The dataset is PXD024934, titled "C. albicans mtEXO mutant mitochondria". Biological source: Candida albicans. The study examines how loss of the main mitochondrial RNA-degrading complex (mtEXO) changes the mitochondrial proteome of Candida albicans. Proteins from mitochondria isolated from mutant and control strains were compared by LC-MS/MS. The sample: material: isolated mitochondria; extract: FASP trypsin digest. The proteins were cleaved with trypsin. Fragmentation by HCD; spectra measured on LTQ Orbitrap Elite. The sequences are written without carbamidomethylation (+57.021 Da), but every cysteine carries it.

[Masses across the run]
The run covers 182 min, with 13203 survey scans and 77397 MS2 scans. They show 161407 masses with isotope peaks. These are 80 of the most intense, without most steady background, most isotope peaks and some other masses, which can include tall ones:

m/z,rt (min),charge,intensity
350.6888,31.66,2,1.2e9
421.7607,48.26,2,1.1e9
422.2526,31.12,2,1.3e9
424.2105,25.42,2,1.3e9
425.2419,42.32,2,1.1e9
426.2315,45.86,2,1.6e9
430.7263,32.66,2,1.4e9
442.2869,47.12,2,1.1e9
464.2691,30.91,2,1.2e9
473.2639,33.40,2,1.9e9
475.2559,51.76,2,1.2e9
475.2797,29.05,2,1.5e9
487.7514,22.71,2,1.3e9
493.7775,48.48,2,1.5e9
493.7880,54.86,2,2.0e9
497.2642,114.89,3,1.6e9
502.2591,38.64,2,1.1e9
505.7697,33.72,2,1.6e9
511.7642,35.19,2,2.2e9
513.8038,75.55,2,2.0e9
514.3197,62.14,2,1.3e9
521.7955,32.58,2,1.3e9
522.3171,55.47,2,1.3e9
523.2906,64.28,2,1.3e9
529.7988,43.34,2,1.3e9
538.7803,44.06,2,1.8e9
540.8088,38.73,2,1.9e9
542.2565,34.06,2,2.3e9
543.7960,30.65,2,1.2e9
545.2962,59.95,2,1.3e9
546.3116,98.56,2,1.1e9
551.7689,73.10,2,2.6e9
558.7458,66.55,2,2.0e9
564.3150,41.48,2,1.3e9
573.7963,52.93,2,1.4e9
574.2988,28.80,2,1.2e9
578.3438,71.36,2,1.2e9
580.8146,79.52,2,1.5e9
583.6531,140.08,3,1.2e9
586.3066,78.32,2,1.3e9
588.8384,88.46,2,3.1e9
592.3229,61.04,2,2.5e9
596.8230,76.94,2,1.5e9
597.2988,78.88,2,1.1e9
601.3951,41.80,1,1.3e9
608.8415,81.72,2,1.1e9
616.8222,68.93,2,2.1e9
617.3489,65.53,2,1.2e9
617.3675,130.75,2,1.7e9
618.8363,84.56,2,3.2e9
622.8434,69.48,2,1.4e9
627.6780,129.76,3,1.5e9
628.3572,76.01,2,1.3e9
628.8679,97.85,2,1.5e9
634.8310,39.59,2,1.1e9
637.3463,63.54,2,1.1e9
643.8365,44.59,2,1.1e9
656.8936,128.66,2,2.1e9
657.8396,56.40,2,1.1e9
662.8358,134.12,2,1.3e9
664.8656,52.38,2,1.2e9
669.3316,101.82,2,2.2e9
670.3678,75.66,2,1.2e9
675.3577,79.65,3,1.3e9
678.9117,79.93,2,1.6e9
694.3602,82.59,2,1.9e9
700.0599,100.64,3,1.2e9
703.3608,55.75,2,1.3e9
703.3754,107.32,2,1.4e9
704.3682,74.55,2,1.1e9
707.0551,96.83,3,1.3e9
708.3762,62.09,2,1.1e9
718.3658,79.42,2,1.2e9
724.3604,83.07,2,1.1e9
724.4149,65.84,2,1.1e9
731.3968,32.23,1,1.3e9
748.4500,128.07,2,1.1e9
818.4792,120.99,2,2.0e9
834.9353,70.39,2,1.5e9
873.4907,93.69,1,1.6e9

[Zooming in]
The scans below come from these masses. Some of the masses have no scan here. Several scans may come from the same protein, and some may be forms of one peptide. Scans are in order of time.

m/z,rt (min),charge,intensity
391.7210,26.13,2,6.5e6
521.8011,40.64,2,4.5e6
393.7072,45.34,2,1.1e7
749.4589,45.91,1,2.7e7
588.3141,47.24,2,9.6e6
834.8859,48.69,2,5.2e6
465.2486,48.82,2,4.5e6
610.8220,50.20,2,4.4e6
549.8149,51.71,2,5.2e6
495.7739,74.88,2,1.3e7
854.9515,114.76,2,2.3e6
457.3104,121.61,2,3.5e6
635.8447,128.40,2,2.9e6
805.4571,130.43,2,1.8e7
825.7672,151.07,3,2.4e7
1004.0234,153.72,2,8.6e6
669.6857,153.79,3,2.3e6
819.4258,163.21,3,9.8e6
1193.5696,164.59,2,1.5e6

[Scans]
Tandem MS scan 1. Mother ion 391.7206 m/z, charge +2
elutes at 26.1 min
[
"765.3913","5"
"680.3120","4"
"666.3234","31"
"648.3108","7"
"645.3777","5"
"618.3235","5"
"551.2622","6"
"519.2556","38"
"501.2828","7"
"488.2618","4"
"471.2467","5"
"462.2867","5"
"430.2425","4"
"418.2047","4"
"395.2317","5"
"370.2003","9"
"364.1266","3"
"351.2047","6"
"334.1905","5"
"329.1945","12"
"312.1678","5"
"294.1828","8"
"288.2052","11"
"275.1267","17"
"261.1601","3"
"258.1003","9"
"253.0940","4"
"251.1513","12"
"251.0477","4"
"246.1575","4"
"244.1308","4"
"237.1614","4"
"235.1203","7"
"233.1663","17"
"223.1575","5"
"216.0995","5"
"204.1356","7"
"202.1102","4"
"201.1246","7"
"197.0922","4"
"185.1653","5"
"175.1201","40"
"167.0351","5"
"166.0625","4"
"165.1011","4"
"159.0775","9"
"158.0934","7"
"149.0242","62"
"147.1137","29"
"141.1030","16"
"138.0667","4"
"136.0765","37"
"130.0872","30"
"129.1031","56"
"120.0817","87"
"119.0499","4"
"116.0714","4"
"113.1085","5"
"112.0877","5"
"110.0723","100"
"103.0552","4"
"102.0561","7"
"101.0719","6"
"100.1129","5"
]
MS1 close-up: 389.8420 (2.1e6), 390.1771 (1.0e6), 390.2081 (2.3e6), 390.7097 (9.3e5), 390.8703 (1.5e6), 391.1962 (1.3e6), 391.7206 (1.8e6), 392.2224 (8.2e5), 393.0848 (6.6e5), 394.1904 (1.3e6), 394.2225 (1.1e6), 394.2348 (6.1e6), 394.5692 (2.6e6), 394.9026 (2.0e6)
Assignment: HINTAAR (tentative)
Source protein: RWD domain-containing protein (FOB64_000860, A0A8H6C5A7), if the peptide is right
Fragment annotation: 110.0723 Imm-H, 175.1201 y(1)+, 251.1513 b(2)+, 158.0934 y(1)-NH3+, 223.1575 a(2)+, 645.3777 y(6)+, 112.0877 Imm-R-NH3, 244.1308 internal TAA, 246.1575 y(2)+

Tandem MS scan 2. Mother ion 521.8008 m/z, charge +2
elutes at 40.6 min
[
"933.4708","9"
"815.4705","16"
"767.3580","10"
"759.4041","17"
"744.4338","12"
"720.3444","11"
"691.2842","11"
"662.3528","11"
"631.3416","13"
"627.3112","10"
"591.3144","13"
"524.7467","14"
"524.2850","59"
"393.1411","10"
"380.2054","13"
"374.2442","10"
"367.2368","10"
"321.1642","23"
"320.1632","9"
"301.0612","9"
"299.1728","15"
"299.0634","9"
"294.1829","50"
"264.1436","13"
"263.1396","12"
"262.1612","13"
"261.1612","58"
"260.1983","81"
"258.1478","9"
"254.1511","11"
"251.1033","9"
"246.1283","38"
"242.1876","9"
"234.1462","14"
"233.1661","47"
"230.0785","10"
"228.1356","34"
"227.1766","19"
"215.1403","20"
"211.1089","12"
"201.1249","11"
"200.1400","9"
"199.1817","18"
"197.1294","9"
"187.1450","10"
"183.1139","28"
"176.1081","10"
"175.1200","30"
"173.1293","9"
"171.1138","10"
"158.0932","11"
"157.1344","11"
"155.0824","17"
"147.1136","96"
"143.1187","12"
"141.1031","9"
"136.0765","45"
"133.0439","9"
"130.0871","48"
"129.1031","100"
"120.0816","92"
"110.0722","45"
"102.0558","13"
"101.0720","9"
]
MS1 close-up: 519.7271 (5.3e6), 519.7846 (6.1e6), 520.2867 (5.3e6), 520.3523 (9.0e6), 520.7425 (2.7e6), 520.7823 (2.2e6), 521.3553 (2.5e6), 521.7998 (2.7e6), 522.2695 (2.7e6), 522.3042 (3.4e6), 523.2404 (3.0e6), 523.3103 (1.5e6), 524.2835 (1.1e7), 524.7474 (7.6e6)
Assignment: LNALQEQVK (confident)
Source protein: Fmp27p (FMP27, A0A1D8PPN8)
Fragment annotation: 129.1031 y(1)-H2O+, 147.1136 y(1)+, 130.0871 y(1)-NH3+, 228.1356 b(2)+, 815.4705 y(7)+, 299.1728 b(3)+, 631.3416 y(5)+, 102.0558 Imm-E, 744.4338 y(6)+, 211.1089 b(2)-NH3+, 374.2442 y(3)+, 101.0720 Imm-Q, 200.1400 a(2)+

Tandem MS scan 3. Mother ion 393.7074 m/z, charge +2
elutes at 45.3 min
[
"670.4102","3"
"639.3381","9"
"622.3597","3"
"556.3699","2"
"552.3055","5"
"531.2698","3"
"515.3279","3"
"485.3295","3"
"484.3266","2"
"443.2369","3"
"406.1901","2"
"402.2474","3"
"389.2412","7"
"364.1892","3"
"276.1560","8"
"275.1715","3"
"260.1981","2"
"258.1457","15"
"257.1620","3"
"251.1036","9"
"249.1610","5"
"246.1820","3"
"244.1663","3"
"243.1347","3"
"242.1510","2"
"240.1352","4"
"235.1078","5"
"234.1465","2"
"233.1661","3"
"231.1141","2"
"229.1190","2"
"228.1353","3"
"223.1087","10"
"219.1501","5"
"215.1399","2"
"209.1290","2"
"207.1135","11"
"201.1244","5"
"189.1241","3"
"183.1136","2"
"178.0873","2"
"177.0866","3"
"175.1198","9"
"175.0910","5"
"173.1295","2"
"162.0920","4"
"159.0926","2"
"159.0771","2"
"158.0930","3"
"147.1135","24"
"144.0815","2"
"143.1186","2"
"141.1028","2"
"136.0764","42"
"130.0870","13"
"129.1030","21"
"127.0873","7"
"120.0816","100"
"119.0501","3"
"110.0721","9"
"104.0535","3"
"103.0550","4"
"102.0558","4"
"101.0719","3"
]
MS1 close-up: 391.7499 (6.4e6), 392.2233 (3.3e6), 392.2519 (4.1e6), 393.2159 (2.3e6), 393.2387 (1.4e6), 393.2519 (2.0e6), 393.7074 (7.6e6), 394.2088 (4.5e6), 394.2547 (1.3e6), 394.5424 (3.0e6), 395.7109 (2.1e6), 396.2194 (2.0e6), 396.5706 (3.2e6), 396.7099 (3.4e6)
Assignment: no reliable match

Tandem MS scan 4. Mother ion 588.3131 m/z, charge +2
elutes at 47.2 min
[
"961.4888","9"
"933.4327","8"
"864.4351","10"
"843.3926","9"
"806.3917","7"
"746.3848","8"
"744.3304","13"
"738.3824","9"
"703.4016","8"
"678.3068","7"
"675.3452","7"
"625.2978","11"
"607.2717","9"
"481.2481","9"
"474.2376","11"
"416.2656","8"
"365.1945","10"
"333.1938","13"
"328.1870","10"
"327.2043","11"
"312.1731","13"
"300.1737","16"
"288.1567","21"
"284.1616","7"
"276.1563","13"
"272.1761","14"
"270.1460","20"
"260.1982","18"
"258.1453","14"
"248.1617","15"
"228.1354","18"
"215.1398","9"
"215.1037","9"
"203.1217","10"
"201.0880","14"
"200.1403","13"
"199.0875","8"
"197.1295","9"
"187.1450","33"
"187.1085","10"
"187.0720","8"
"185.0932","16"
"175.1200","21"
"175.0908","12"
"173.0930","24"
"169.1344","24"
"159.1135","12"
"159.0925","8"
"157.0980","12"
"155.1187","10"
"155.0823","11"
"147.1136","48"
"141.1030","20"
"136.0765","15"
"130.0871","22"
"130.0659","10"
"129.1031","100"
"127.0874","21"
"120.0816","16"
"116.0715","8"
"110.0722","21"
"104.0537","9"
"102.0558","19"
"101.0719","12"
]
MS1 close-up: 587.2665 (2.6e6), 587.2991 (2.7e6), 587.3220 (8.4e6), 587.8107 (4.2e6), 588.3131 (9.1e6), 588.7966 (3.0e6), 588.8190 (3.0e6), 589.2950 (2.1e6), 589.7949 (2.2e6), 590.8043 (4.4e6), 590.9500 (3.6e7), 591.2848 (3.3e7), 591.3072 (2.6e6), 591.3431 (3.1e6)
Assignment: TIPSIEASETK (fairly confident)
Source protein: Lrg1p (LRG1, A0A1D8PRQ6)
Fragment annotation: 129.1031 y(1)-H2O+, 147.1136 y(1)+, 187.1450 a(2)+, 130.0871 y(1)-NH3+, 102.0558 Imm-E, 248.1617 y(2)+, 864.4351 y(8)+, 481.2481 y(9)++, 197.1295 b(2)-H2O+, 961.4888 y(9)+, 215.1398 b(2)+

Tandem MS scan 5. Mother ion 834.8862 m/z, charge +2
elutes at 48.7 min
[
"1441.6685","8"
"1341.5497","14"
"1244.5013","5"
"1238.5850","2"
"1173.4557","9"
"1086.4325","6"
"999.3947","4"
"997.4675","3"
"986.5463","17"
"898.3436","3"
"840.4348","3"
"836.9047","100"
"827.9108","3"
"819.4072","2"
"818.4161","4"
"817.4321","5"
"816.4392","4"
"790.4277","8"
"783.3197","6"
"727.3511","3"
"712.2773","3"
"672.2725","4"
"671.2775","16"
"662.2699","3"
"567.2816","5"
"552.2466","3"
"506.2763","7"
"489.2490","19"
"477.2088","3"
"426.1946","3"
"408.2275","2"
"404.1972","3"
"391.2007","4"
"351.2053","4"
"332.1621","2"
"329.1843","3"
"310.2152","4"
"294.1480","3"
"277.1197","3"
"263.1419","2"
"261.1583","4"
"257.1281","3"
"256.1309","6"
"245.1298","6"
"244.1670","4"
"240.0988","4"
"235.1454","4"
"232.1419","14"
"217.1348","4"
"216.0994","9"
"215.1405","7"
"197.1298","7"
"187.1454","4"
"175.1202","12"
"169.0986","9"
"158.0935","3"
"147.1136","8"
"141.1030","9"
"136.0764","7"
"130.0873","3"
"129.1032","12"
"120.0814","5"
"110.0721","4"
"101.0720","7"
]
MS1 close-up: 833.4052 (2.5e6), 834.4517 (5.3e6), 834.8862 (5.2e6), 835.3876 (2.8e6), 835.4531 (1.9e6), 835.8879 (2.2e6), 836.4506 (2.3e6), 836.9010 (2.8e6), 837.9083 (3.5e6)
Assignment: LTIPASSTDACSSCAK (confident)
Source protein: Lrg1p (LRG1, A0A1D8PRQ6)
Fragment annotation: 671.2775 y(13)++, 1341.5497 y(13)+, 129.1032 y(1)-H2O+, 1173.4557 y(11)+, 147.1136 y(1)+, 215.1405 b(2)+, 197.1298 b(2)-H2O+, 783.3197 y(7)+, 1086.4325 y(10)+, 256.1309 internal PAS, 1244.5013 y(12)+, 310.2152 b(3)-H2O+, 999.3947 y(9)+, 187.1454 a(2)+, 130.0873 y(1)-NH3+, 712.2773 y(6)+, 898.3436 y(8)+, 662.2699 y(13)-H2O++, 552.2466 y(5)+

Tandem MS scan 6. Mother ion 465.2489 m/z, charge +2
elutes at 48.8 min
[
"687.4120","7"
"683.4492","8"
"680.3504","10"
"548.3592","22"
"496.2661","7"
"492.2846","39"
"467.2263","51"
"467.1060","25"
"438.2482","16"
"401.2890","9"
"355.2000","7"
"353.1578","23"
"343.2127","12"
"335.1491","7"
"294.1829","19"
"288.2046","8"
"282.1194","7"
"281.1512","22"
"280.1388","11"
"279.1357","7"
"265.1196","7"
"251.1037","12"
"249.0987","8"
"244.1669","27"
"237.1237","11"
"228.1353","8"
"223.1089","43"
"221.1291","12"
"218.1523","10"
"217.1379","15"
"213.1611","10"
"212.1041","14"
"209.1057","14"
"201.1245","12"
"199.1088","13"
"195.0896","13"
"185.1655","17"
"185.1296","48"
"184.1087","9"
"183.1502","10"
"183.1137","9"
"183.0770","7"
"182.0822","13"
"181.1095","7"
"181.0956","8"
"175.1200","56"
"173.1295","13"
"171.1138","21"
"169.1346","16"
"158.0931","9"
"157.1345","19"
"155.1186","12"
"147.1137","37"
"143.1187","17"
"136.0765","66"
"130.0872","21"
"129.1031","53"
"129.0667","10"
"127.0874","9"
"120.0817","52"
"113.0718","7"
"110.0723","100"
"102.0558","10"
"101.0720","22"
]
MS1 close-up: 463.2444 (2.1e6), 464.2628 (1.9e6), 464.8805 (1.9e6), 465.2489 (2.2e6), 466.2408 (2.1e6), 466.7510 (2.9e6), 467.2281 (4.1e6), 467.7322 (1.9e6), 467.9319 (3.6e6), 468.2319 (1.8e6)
Assignment: DEHFIIR (fairly confident)
Source protein: Lrg1p (LRG1, A0A1D8PRQ6)
Fragment annotation: 110.0723 Imm-H, 175.1200 y(1)+, 120.0817 Imm-F, 548.3592 y(4)+, 343.2127 y(5)++, 102.0558 Imm-E, 158.0931 y(1)-NH3+, 401.2890 y(3)+, 288.2046 y(2)+

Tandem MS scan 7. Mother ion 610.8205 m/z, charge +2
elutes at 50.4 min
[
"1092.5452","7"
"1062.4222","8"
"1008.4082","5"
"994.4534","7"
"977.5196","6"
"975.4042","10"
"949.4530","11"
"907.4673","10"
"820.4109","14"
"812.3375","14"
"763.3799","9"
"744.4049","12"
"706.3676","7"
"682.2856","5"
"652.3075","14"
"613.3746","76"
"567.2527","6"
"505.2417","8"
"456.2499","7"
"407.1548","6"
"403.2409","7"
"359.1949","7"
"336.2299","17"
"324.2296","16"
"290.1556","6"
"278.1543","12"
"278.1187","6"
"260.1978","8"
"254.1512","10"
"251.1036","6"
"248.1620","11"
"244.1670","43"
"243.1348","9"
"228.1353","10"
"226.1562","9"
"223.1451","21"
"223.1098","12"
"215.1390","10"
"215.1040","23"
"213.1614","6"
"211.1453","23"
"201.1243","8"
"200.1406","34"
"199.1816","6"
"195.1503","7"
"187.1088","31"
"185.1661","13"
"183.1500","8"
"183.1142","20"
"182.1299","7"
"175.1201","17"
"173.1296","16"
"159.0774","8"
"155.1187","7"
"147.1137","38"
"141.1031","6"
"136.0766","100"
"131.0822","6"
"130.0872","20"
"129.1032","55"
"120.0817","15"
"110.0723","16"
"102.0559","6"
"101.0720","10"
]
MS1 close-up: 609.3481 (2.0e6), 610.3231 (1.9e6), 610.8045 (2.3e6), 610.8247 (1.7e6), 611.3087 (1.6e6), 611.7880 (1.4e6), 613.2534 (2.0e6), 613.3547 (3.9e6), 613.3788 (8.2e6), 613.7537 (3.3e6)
Assignment: KDTIYYVYR (leaning)
Source protein: Stress response RCI peptide (CAALFM_C208700CA, A0A1D8PI74), if the peptide is right
Fragment annotation: 136.0766 Imm-Y, 175.1201 y(1)+, 763.3799 y(5)+, 1092.5452 y(8)+, 977.5196 y(7)+

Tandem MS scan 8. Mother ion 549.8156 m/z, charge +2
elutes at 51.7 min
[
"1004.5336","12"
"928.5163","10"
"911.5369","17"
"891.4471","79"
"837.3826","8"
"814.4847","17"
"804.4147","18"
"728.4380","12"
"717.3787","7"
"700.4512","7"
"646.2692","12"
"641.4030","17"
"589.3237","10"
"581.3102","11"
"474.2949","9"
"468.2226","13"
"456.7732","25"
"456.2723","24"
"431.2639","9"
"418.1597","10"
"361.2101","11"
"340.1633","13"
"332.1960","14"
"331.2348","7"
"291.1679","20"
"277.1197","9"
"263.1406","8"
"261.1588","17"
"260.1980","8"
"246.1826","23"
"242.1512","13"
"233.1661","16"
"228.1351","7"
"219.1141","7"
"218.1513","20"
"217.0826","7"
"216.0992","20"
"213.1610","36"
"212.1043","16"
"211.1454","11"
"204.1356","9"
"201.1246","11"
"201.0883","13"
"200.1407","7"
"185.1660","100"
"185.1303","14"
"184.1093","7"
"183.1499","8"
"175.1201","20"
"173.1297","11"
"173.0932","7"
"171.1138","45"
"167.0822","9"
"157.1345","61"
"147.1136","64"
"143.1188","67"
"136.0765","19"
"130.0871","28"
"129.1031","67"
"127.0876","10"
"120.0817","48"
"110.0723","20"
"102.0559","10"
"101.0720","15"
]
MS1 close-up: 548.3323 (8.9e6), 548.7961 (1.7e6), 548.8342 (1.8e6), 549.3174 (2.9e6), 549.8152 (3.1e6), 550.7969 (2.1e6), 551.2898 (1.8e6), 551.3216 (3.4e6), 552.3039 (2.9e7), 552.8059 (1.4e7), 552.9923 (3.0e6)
Assignment: GLAESPLVANK (confident)
Source protein: Fmp27p (FMP27, A0A1D8PPN8)
Fragment annotation: 143.1188 a(2)+, 129.1031 y(1)-H2O+, 147.1136 y(1)+, 171.1138 b(2)+, 130.0871 y(1)-NH3+, 641.4030 y(6)+, 261.1588 y(2)+, 332.1960 y(3)+, 242.1512 b(3)+, 728.4380 y(7)+, 102.0559 Imm-E, 928.5163 y(9)+, 431.2639 y(4)+

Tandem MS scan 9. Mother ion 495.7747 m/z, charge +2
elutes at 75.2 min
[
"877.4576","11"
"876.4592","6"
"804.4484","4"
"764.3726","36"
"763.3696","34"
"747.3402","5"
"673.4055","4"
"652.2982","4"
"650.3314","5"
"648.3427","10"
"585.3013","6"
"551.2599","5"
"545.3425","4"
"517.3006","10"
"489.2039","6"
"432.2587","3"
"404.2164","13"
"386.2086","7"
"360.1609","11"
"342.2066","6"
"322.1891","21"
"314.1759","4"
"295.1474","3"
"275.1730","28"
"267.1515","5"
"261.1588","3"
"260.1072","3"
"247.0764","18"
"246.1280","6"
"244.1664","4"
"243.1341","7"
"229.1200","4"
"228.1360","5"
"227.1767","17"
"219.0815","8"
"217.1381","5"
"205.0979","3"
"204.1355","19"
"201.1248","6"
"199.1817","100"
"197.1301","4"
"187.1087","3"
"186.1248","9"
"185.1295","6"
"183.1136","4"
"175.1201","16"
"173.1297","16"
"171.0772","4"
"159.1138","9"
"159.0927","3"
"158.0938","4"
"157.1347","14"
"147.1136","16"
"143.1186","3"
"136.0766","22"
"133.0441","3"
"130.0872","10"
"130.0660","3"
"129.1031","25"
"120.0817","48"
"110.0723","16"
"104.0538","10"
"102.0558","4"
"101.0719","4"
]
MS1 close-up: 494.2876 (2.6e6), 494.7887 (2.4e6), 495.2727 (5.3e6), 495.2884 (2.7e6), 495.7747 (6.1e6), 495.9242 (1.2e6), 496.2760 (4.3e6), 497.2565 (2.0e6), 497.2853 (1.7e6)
Assignment: ILNVNDFR (fairly confident)
Source protein: Fmp27p (FMP27, A0A1D8PPN8)
Fragment annotation: 199.1817 a(2)+, 120.0817 Imm-F, 764.3726 y(6)+, 322.1891 y(2)+, 227.1767 b(2)+, 175.1201 y(1)+, 877.4576 y(7)+, 551.2599 y(4)+, 650.3314 y(5)+, 747.3402 y(6)-NH3+, 158.0938 y(1)-NH3+
Probable co-eluting peptide: LIDMLEAGK [z=2] - 147.1136 y(1)+, 204.1355 y(2)+, 275.1730 y(3)+, 342.2066 b(3)+, 404.2164 y(4)+, 517.3006 y(5)+, 648.3427 y(6)+, 763.3696 y(7)+, 876.4592 y(8)+

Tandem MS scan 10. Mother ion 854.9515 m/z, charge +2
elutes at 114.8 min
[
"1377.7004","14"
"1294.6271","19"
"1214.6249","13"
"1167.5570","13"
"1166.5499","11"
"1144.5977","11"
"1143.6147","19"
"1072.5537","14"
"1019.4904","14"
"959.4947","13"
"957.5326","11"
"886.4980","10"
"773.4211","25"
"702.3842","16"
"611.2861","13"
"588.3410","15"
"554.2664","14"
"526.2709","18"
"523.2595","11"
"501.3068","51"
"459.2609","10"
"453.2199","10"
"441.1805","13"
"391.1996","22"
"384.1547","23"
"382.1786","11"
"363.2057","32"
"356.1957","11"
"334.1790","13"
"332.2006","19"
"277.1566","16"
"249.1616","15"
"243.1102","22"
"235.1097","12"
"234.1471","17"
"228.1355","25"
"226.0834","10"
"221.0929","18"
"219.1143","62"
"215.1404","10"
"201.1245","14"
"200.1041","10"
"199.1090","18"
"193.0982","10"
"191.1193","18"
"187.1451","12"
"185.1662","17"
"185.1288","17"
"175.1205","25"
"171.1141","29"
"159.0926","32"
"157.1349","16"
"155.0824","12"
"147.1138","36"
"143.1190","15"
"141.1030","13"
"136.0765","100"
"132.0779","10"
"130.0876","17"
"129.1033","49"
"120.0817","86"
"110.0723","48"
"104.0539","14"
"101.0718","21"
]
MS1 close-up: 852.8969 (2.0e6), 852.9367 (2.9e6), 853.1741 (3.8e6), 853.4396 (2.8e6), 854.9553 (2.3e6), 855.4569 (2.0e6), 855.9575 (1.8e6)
Assignment: no reliable match

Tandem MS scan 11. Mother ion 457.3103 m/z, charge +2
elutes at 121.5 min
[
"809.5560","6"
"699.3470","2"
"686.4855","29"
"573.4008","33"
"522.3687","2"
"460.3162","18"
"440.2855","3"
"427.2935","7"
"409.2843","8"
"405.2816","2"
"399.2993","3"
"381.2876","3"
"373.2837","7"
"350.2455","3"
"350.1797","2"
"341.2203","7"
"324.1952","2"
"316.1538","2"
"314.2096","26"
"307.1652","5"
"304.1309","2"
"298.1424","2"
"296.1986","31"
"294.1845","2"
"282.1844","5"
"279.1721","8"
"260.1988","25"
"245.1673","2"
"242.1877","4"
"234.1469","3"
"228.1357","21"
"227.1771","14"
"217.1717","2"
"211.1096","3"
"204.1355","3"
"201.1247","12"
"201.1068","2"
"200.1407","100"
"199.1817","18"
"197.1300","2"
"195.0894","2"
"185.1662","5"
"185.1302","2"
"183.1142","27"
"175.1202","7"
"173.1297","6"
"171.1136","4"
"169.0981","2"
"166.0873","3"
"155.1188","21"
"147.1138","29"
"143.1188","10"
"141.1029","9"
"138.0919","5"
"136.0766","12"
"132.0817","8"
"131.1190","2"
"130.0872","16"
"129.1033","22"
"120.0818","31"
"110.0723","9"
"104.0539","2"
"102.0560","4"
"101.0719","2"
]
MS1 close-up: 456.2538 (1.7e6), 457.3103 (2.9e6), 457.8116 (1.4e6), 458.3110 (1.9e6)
Assignment: NLILSILK (confident)
Source protein: Amino-acid acetyltransferase, mitochondrial (ARG2, Q59MB6)
Fragment annotation: 200.1407 a(2)+, 573.4008 y(5)+, 296.1986 internal ILS-H2O, 686.4855 y(6)+, 147.1138 y(1)+, 183.1142 internal LS-H2O, 314.2096 internal ILS, 260.1988 y(2)+, 129.1033 y(1)-H2O+, 228.1357 b(2)+, 199.1817 internal LI-CO, 460.3162 y(4)+, 130.0872 y(1)-NH3+, 227.1771 internal LI, 201.1247 internal LS, 427.2935 internal LILS, 341.2203 b(3)+, 373.2837 y(3)+, 173.1297 internal LS-CO, 242.1877 y(2)-H2O+, 211.1096 b(2)-NH3+, 324.1952 b(3)-NH3+

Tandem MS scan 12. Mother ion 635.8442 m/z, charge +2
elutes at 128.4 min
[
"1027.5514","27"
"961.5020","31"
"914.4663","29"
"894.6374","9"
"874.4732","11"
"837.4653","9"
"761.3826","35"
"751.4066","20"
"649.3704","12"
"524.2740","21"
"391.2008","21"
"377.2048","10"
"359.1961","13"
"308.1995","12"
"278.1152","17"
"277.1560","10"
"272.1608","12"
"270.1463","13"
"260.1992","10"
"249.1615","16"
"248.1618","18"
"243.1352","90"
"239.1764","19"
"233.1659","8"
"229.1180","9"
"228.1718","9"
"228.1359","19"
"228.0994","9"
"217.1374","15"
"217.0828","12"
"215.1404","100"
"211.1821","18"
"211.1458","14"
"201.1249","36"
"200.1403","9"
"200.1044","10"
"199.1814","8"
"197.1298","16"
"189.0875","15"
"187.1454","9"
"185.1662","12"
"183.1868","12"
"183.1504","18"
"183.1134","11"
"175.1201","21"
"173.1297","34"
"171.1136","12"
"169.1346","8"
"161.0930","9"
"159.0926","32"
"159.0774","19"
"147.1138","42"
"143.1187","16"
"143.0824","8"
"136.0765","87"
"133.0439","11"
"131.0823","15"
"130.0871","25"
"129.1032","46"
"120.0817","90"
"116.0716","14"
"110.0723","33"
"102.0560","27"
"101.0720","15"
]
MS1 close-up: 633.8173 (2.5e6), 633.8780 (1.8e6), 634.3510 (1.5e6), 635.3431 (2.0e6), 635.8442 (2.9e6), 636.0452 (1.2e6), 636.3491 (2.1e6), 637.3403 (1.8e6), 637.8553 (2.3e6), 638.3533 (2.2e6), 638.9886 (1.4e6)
Assignment: LELYNLFETK with an M+1 precursor (confident)
Source protein: Fmp27p (FMP27, A0A1D8PPN8)
Fragment annotation: 215.1404 a(2)+, 120.0817 Imm-F, 243.1352 b(2)+, 136.0765 Imm-Y, 129.1032 y(1)-H2O+, 147.1138 y(1)+, 914.4663 y(7)+, 102.0560 Imm-E, 1027.5514 y(8)+, 130.0871 y(1)-NH3+, 391.2008 internal LYN, 524.2740 y(4)+, 751.4066 y(6)+, 228.1359 internal NL, 248.1618 y(2)+, 278.1152 internal YN, 249.1615 internal LY-CO, 359.1961 y(3)-H2O+, 377.2048 y(3)+, 277.1560 internal LY, 200.1403 internal NL-CO

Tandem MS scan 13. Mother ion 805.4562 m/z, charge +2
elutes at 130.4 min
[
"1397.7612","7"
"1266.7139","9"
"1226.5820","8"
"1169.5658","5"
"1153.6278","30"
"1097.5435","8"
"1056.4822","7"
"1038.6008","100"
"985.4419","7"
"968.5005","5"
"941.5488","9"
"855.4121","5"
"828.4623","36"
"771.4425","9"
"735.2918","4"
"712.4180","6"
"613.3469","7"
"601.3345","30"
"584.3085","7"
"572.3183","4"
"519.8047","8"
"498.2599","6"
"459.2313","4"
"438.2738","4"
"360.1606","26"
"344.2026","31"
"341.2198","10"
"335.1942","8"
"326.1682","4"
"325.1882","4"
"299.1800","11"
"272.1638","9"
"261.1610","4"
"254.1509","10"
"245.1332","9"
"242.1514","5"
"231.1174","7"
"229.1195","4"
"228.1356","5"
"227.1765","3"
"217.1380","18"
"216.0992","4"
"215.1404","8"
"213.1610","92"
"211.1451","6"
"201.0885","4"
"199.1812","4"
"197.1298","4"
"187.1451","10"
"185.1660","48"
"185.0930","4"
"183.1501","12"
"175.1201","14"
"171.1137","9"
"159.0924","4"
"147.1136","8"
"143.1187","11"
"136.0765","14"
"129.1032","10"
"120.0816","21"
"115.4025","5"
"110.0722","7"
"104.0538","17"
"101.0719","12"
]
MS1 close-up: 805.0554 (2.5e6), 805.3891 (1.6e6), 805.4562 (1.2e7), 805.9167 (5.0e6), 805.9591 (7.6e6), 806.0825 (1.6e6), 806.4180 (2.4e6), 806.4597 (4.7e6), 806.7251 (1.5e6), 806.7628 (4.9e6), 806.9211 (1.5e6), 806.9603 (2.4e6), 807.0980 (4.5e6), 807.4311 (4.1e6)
Assignment: IVMIDPIGGIPSIER (confident)
Source protein: Amino-acid acetyltransferase, mitochondrial (ARG2, Q59MB6)
Fragment annotation: 1038.6008 y(10)+, 213.1610 b(2)+, 185.1660 a(2)+, 828.4623 y(8)+, 344.2026 b(3)+, 601.3345 y(5)+, 1153.6278 y(11)+, 360.1606 internal MID, 217.1380 internal MI-CO, 104.0538 Imm-M, 175.1201 y(1)+, 183.1501 internal PI-CO, 341.2198 internal IGGI, 1266.7139 y(12)+, 941.5488 y(9)+, 771.4425 y(7)+, 245.1332 internal MI, 519.8047 y(10)++, 1397.7612 y(13)+, 584.3085 y(5)-NH3+, 231.1174 internal VM, 211.1451 internal PI, 228.1356 internal IGG, 229.1195 internal ID, 185.0930 internal PS, 438.2738 internal PIGGI, 325.1882 internal PIGG, 459.2313 internal VMID, 572.3183 b(5)+
Probable co-eluting peptide: GLTLEEIDELYSTK [z=2] - 147.1136 y(1)+, 171.1137 b(2)+, 272.1638 b(3)+, 335.1942 y(3)+, 498.2599 y(4)+, 855.4121 y(7)+, 968.5005 y(8)+, 1097.5435 y(9)+, 1226.5820 y(10)+

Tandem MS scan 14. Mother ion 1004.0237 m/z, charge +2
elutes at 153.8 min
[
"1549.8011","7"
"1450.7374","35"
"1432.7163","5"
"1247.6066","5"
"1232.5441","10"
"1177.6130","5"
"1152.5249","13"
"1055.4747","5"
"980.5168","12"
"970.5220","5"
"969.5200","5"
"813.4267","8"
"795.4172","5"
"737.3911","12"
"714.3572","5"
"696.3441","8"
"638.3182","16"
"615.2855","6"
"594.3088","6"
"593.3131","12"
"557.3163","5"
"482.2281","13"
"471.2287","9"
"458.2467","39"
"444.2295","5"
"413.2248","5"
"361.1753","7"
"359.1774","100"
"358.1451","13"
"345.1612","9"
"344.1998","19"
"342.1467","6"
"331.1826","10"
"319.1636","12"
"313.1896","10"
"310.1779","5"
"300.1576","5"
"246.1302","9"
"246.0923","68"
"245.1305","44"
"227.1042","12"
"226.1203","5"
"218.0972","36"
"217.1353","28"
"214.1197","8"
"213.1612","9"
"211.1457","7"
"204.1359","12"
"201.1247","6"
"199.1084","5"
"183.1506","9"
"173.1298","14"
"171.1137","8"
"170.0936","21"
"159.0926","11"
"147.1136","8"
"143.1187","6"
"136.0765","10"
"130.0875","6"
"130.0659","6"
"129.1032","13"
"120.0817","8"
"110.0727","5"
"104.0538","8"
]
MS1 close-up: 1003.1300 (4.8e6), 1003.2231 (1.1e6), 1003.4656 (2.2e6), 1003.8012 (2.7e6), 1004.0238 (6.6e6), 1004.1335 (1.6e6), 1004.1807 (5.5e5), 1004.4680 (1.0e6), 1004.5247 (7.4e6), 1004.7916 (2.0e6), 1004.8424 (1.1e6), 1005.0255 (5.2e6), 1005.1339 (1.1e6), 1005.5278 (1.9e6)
Assignment: NMIVVPEMIGSVVGVYN[Deamidated]GK (confident)
Source protein: Small ribosomal subunit protein uS19 (RPS15, A0A1D8PK22)
Fragment annotation: 359.1774 b(3)+, 246.0923 b(2)+, 458.2467 b(4)+, 218.0972 a(2)+, 1450.7374 y(14)+, 344.1998 internal MIV, 638.3182 y(6)+, 358.1451 internal PEM, 482.2281 y(4)+, 129.1032 y(1)-H2O+, 227.1042 internal PE, 319.1636 y(3)+, 204.1359 y(2)+, 737.3911 y(7)+, 980.5168 y(10)+, 136.0765 Imm-Y, 331.1826 a(3)+, 213.1612 internal IV, 471.2287 internal PEMI, 104.0538 Imm-M, 147.1136 y(1)+, 171.1137 internal IG, 1549.8011 y(15)+, 143.1187 internal IG-CO, 342.1467 b(3)-NH3+, 130.0875 y(1)-NH3+, 615.2855 internal PEMIGS, 557.3163 b(5)+, 1432.7163 y(14)-H2O+, 199.1084 internal PE-CO

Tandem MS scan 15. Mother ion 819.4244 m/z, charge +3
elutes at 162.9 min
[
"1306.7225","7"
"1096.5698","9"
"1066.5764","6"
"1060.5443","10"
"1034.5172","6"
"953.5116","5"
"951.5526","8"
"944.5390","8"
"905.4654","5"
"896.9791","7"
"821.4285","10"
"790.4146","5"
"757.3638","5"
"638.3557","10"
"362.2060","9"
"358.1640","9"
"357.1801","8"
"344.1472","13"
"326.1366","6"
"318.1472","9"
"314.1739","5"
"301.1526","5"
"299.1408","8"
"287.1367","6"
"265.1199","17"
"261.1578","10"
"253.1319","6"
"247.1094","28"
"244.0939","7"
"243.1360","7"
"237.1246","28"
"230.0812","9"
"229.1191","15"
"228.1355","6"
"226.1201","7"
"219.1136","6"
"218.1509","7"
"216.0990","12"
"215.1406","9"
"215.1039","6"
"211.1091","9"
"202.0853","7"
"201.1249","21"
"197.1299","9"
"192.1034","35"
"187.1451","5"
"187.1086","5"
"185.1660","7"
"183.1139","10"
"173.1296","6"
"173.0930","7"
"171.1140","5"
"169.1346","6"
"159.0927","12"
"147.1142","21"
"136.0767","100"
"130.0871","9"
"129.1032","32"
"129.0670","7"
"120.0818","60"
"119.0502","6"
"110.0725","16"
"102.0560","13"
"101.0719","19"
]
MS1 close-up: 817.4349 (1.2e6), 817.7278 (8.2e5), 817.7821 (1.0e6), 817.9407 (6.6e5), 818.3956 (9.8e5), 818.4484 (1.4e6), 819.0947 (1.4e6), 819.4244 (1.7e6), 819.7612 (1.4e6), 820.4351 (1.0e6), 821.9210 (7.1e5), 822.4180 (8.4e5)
Assignment: no peptide assigned

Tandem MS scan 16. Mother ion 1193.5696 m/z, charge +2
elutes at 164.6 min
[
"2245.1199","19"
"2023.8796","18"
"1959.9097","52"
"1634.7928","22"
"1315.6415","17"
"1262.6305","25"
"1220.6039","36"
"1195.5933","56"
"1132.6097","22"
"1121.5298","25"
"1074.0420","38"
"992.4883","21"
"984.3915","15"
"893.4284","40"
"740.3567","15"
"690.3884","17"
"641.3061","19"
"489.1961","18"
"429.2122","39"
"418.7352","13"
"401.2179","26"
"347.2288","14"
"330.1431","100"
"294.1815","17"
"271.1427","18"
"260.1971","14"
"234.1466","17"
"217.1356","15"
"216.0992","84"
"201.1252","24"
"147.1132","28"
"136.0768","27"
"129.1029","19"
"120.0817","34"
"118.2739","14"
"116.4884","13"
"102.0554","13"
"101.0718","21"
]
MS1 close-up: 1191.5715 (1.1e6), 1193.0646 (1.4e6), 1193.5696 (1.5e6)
Assignment: none found

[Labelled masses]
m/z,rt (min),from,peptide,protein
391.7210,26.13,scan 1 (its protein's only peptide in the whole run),HINTAAR (only a guess),"RWD domain-containing protein (A0A8H6C5A7), if the peptide is right (rests on one peptide)"
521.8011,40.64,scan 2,LNALQEQVK,FMP27
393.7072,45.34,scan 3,not assigned,-
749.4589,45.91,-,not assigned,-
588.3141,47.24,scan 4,TIPSIEASETK,LRG1
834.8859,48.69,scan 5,LTIPASSTDACSSCAK,LRG1
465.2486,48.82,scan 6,DEHFIIR,LRG1
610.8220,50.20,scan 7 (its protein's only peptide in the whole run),KDTIYYVYR (uncertain),"Stress response RCI peptide (A0A1D8PI74), if the peptide is right (rests on one peptide)"
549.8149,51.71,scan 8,GLAESPLVANK,FMP27
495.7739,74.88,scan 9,ILNVNDFR,FMP27
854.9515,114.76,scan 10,not assigned,-
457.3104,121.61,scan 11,NLILSILK,ARG2
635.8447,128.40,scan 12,LELYNLFETK with an M+1 precursor,FMP27
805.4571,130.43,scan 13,IVMIDPIGGIPSIER,ARG2
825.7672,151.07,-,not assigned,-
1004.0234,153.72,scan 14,NMIVVPEMIGSVVGVYN[Deamidated]GK,RPS15
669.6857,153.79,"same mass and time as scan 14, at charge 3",NMIVVPEMIGSVVGVYN[Deamidated]GK,RPS15
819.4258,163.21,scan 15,not assigned,-
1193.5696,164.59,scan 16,not assigned,-

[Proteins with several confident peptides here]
- Scans 2, 8, 9 and 12: 4 peptides of Fmp27p (FMP27, A0A1D8PPN8). These scans cover residues 950-960, 1083-1092, 1787-1795 and 2483-2490 of its 2568 residues.
- Scans 4, 5 and 6: 3 peptides of Lrg1p (LRG1, A0A1D8PRQ6). These scans cover residues 743-758, 785-795 and 1101-1107 of its 1468 residues.
- Scans 11 and 13: 2 peptides of Amino-acid acetyltransferase, mitochondrial (ARG2, Q59MB6). These scans cover residues 27-34 and 264-278 of its 580 residues.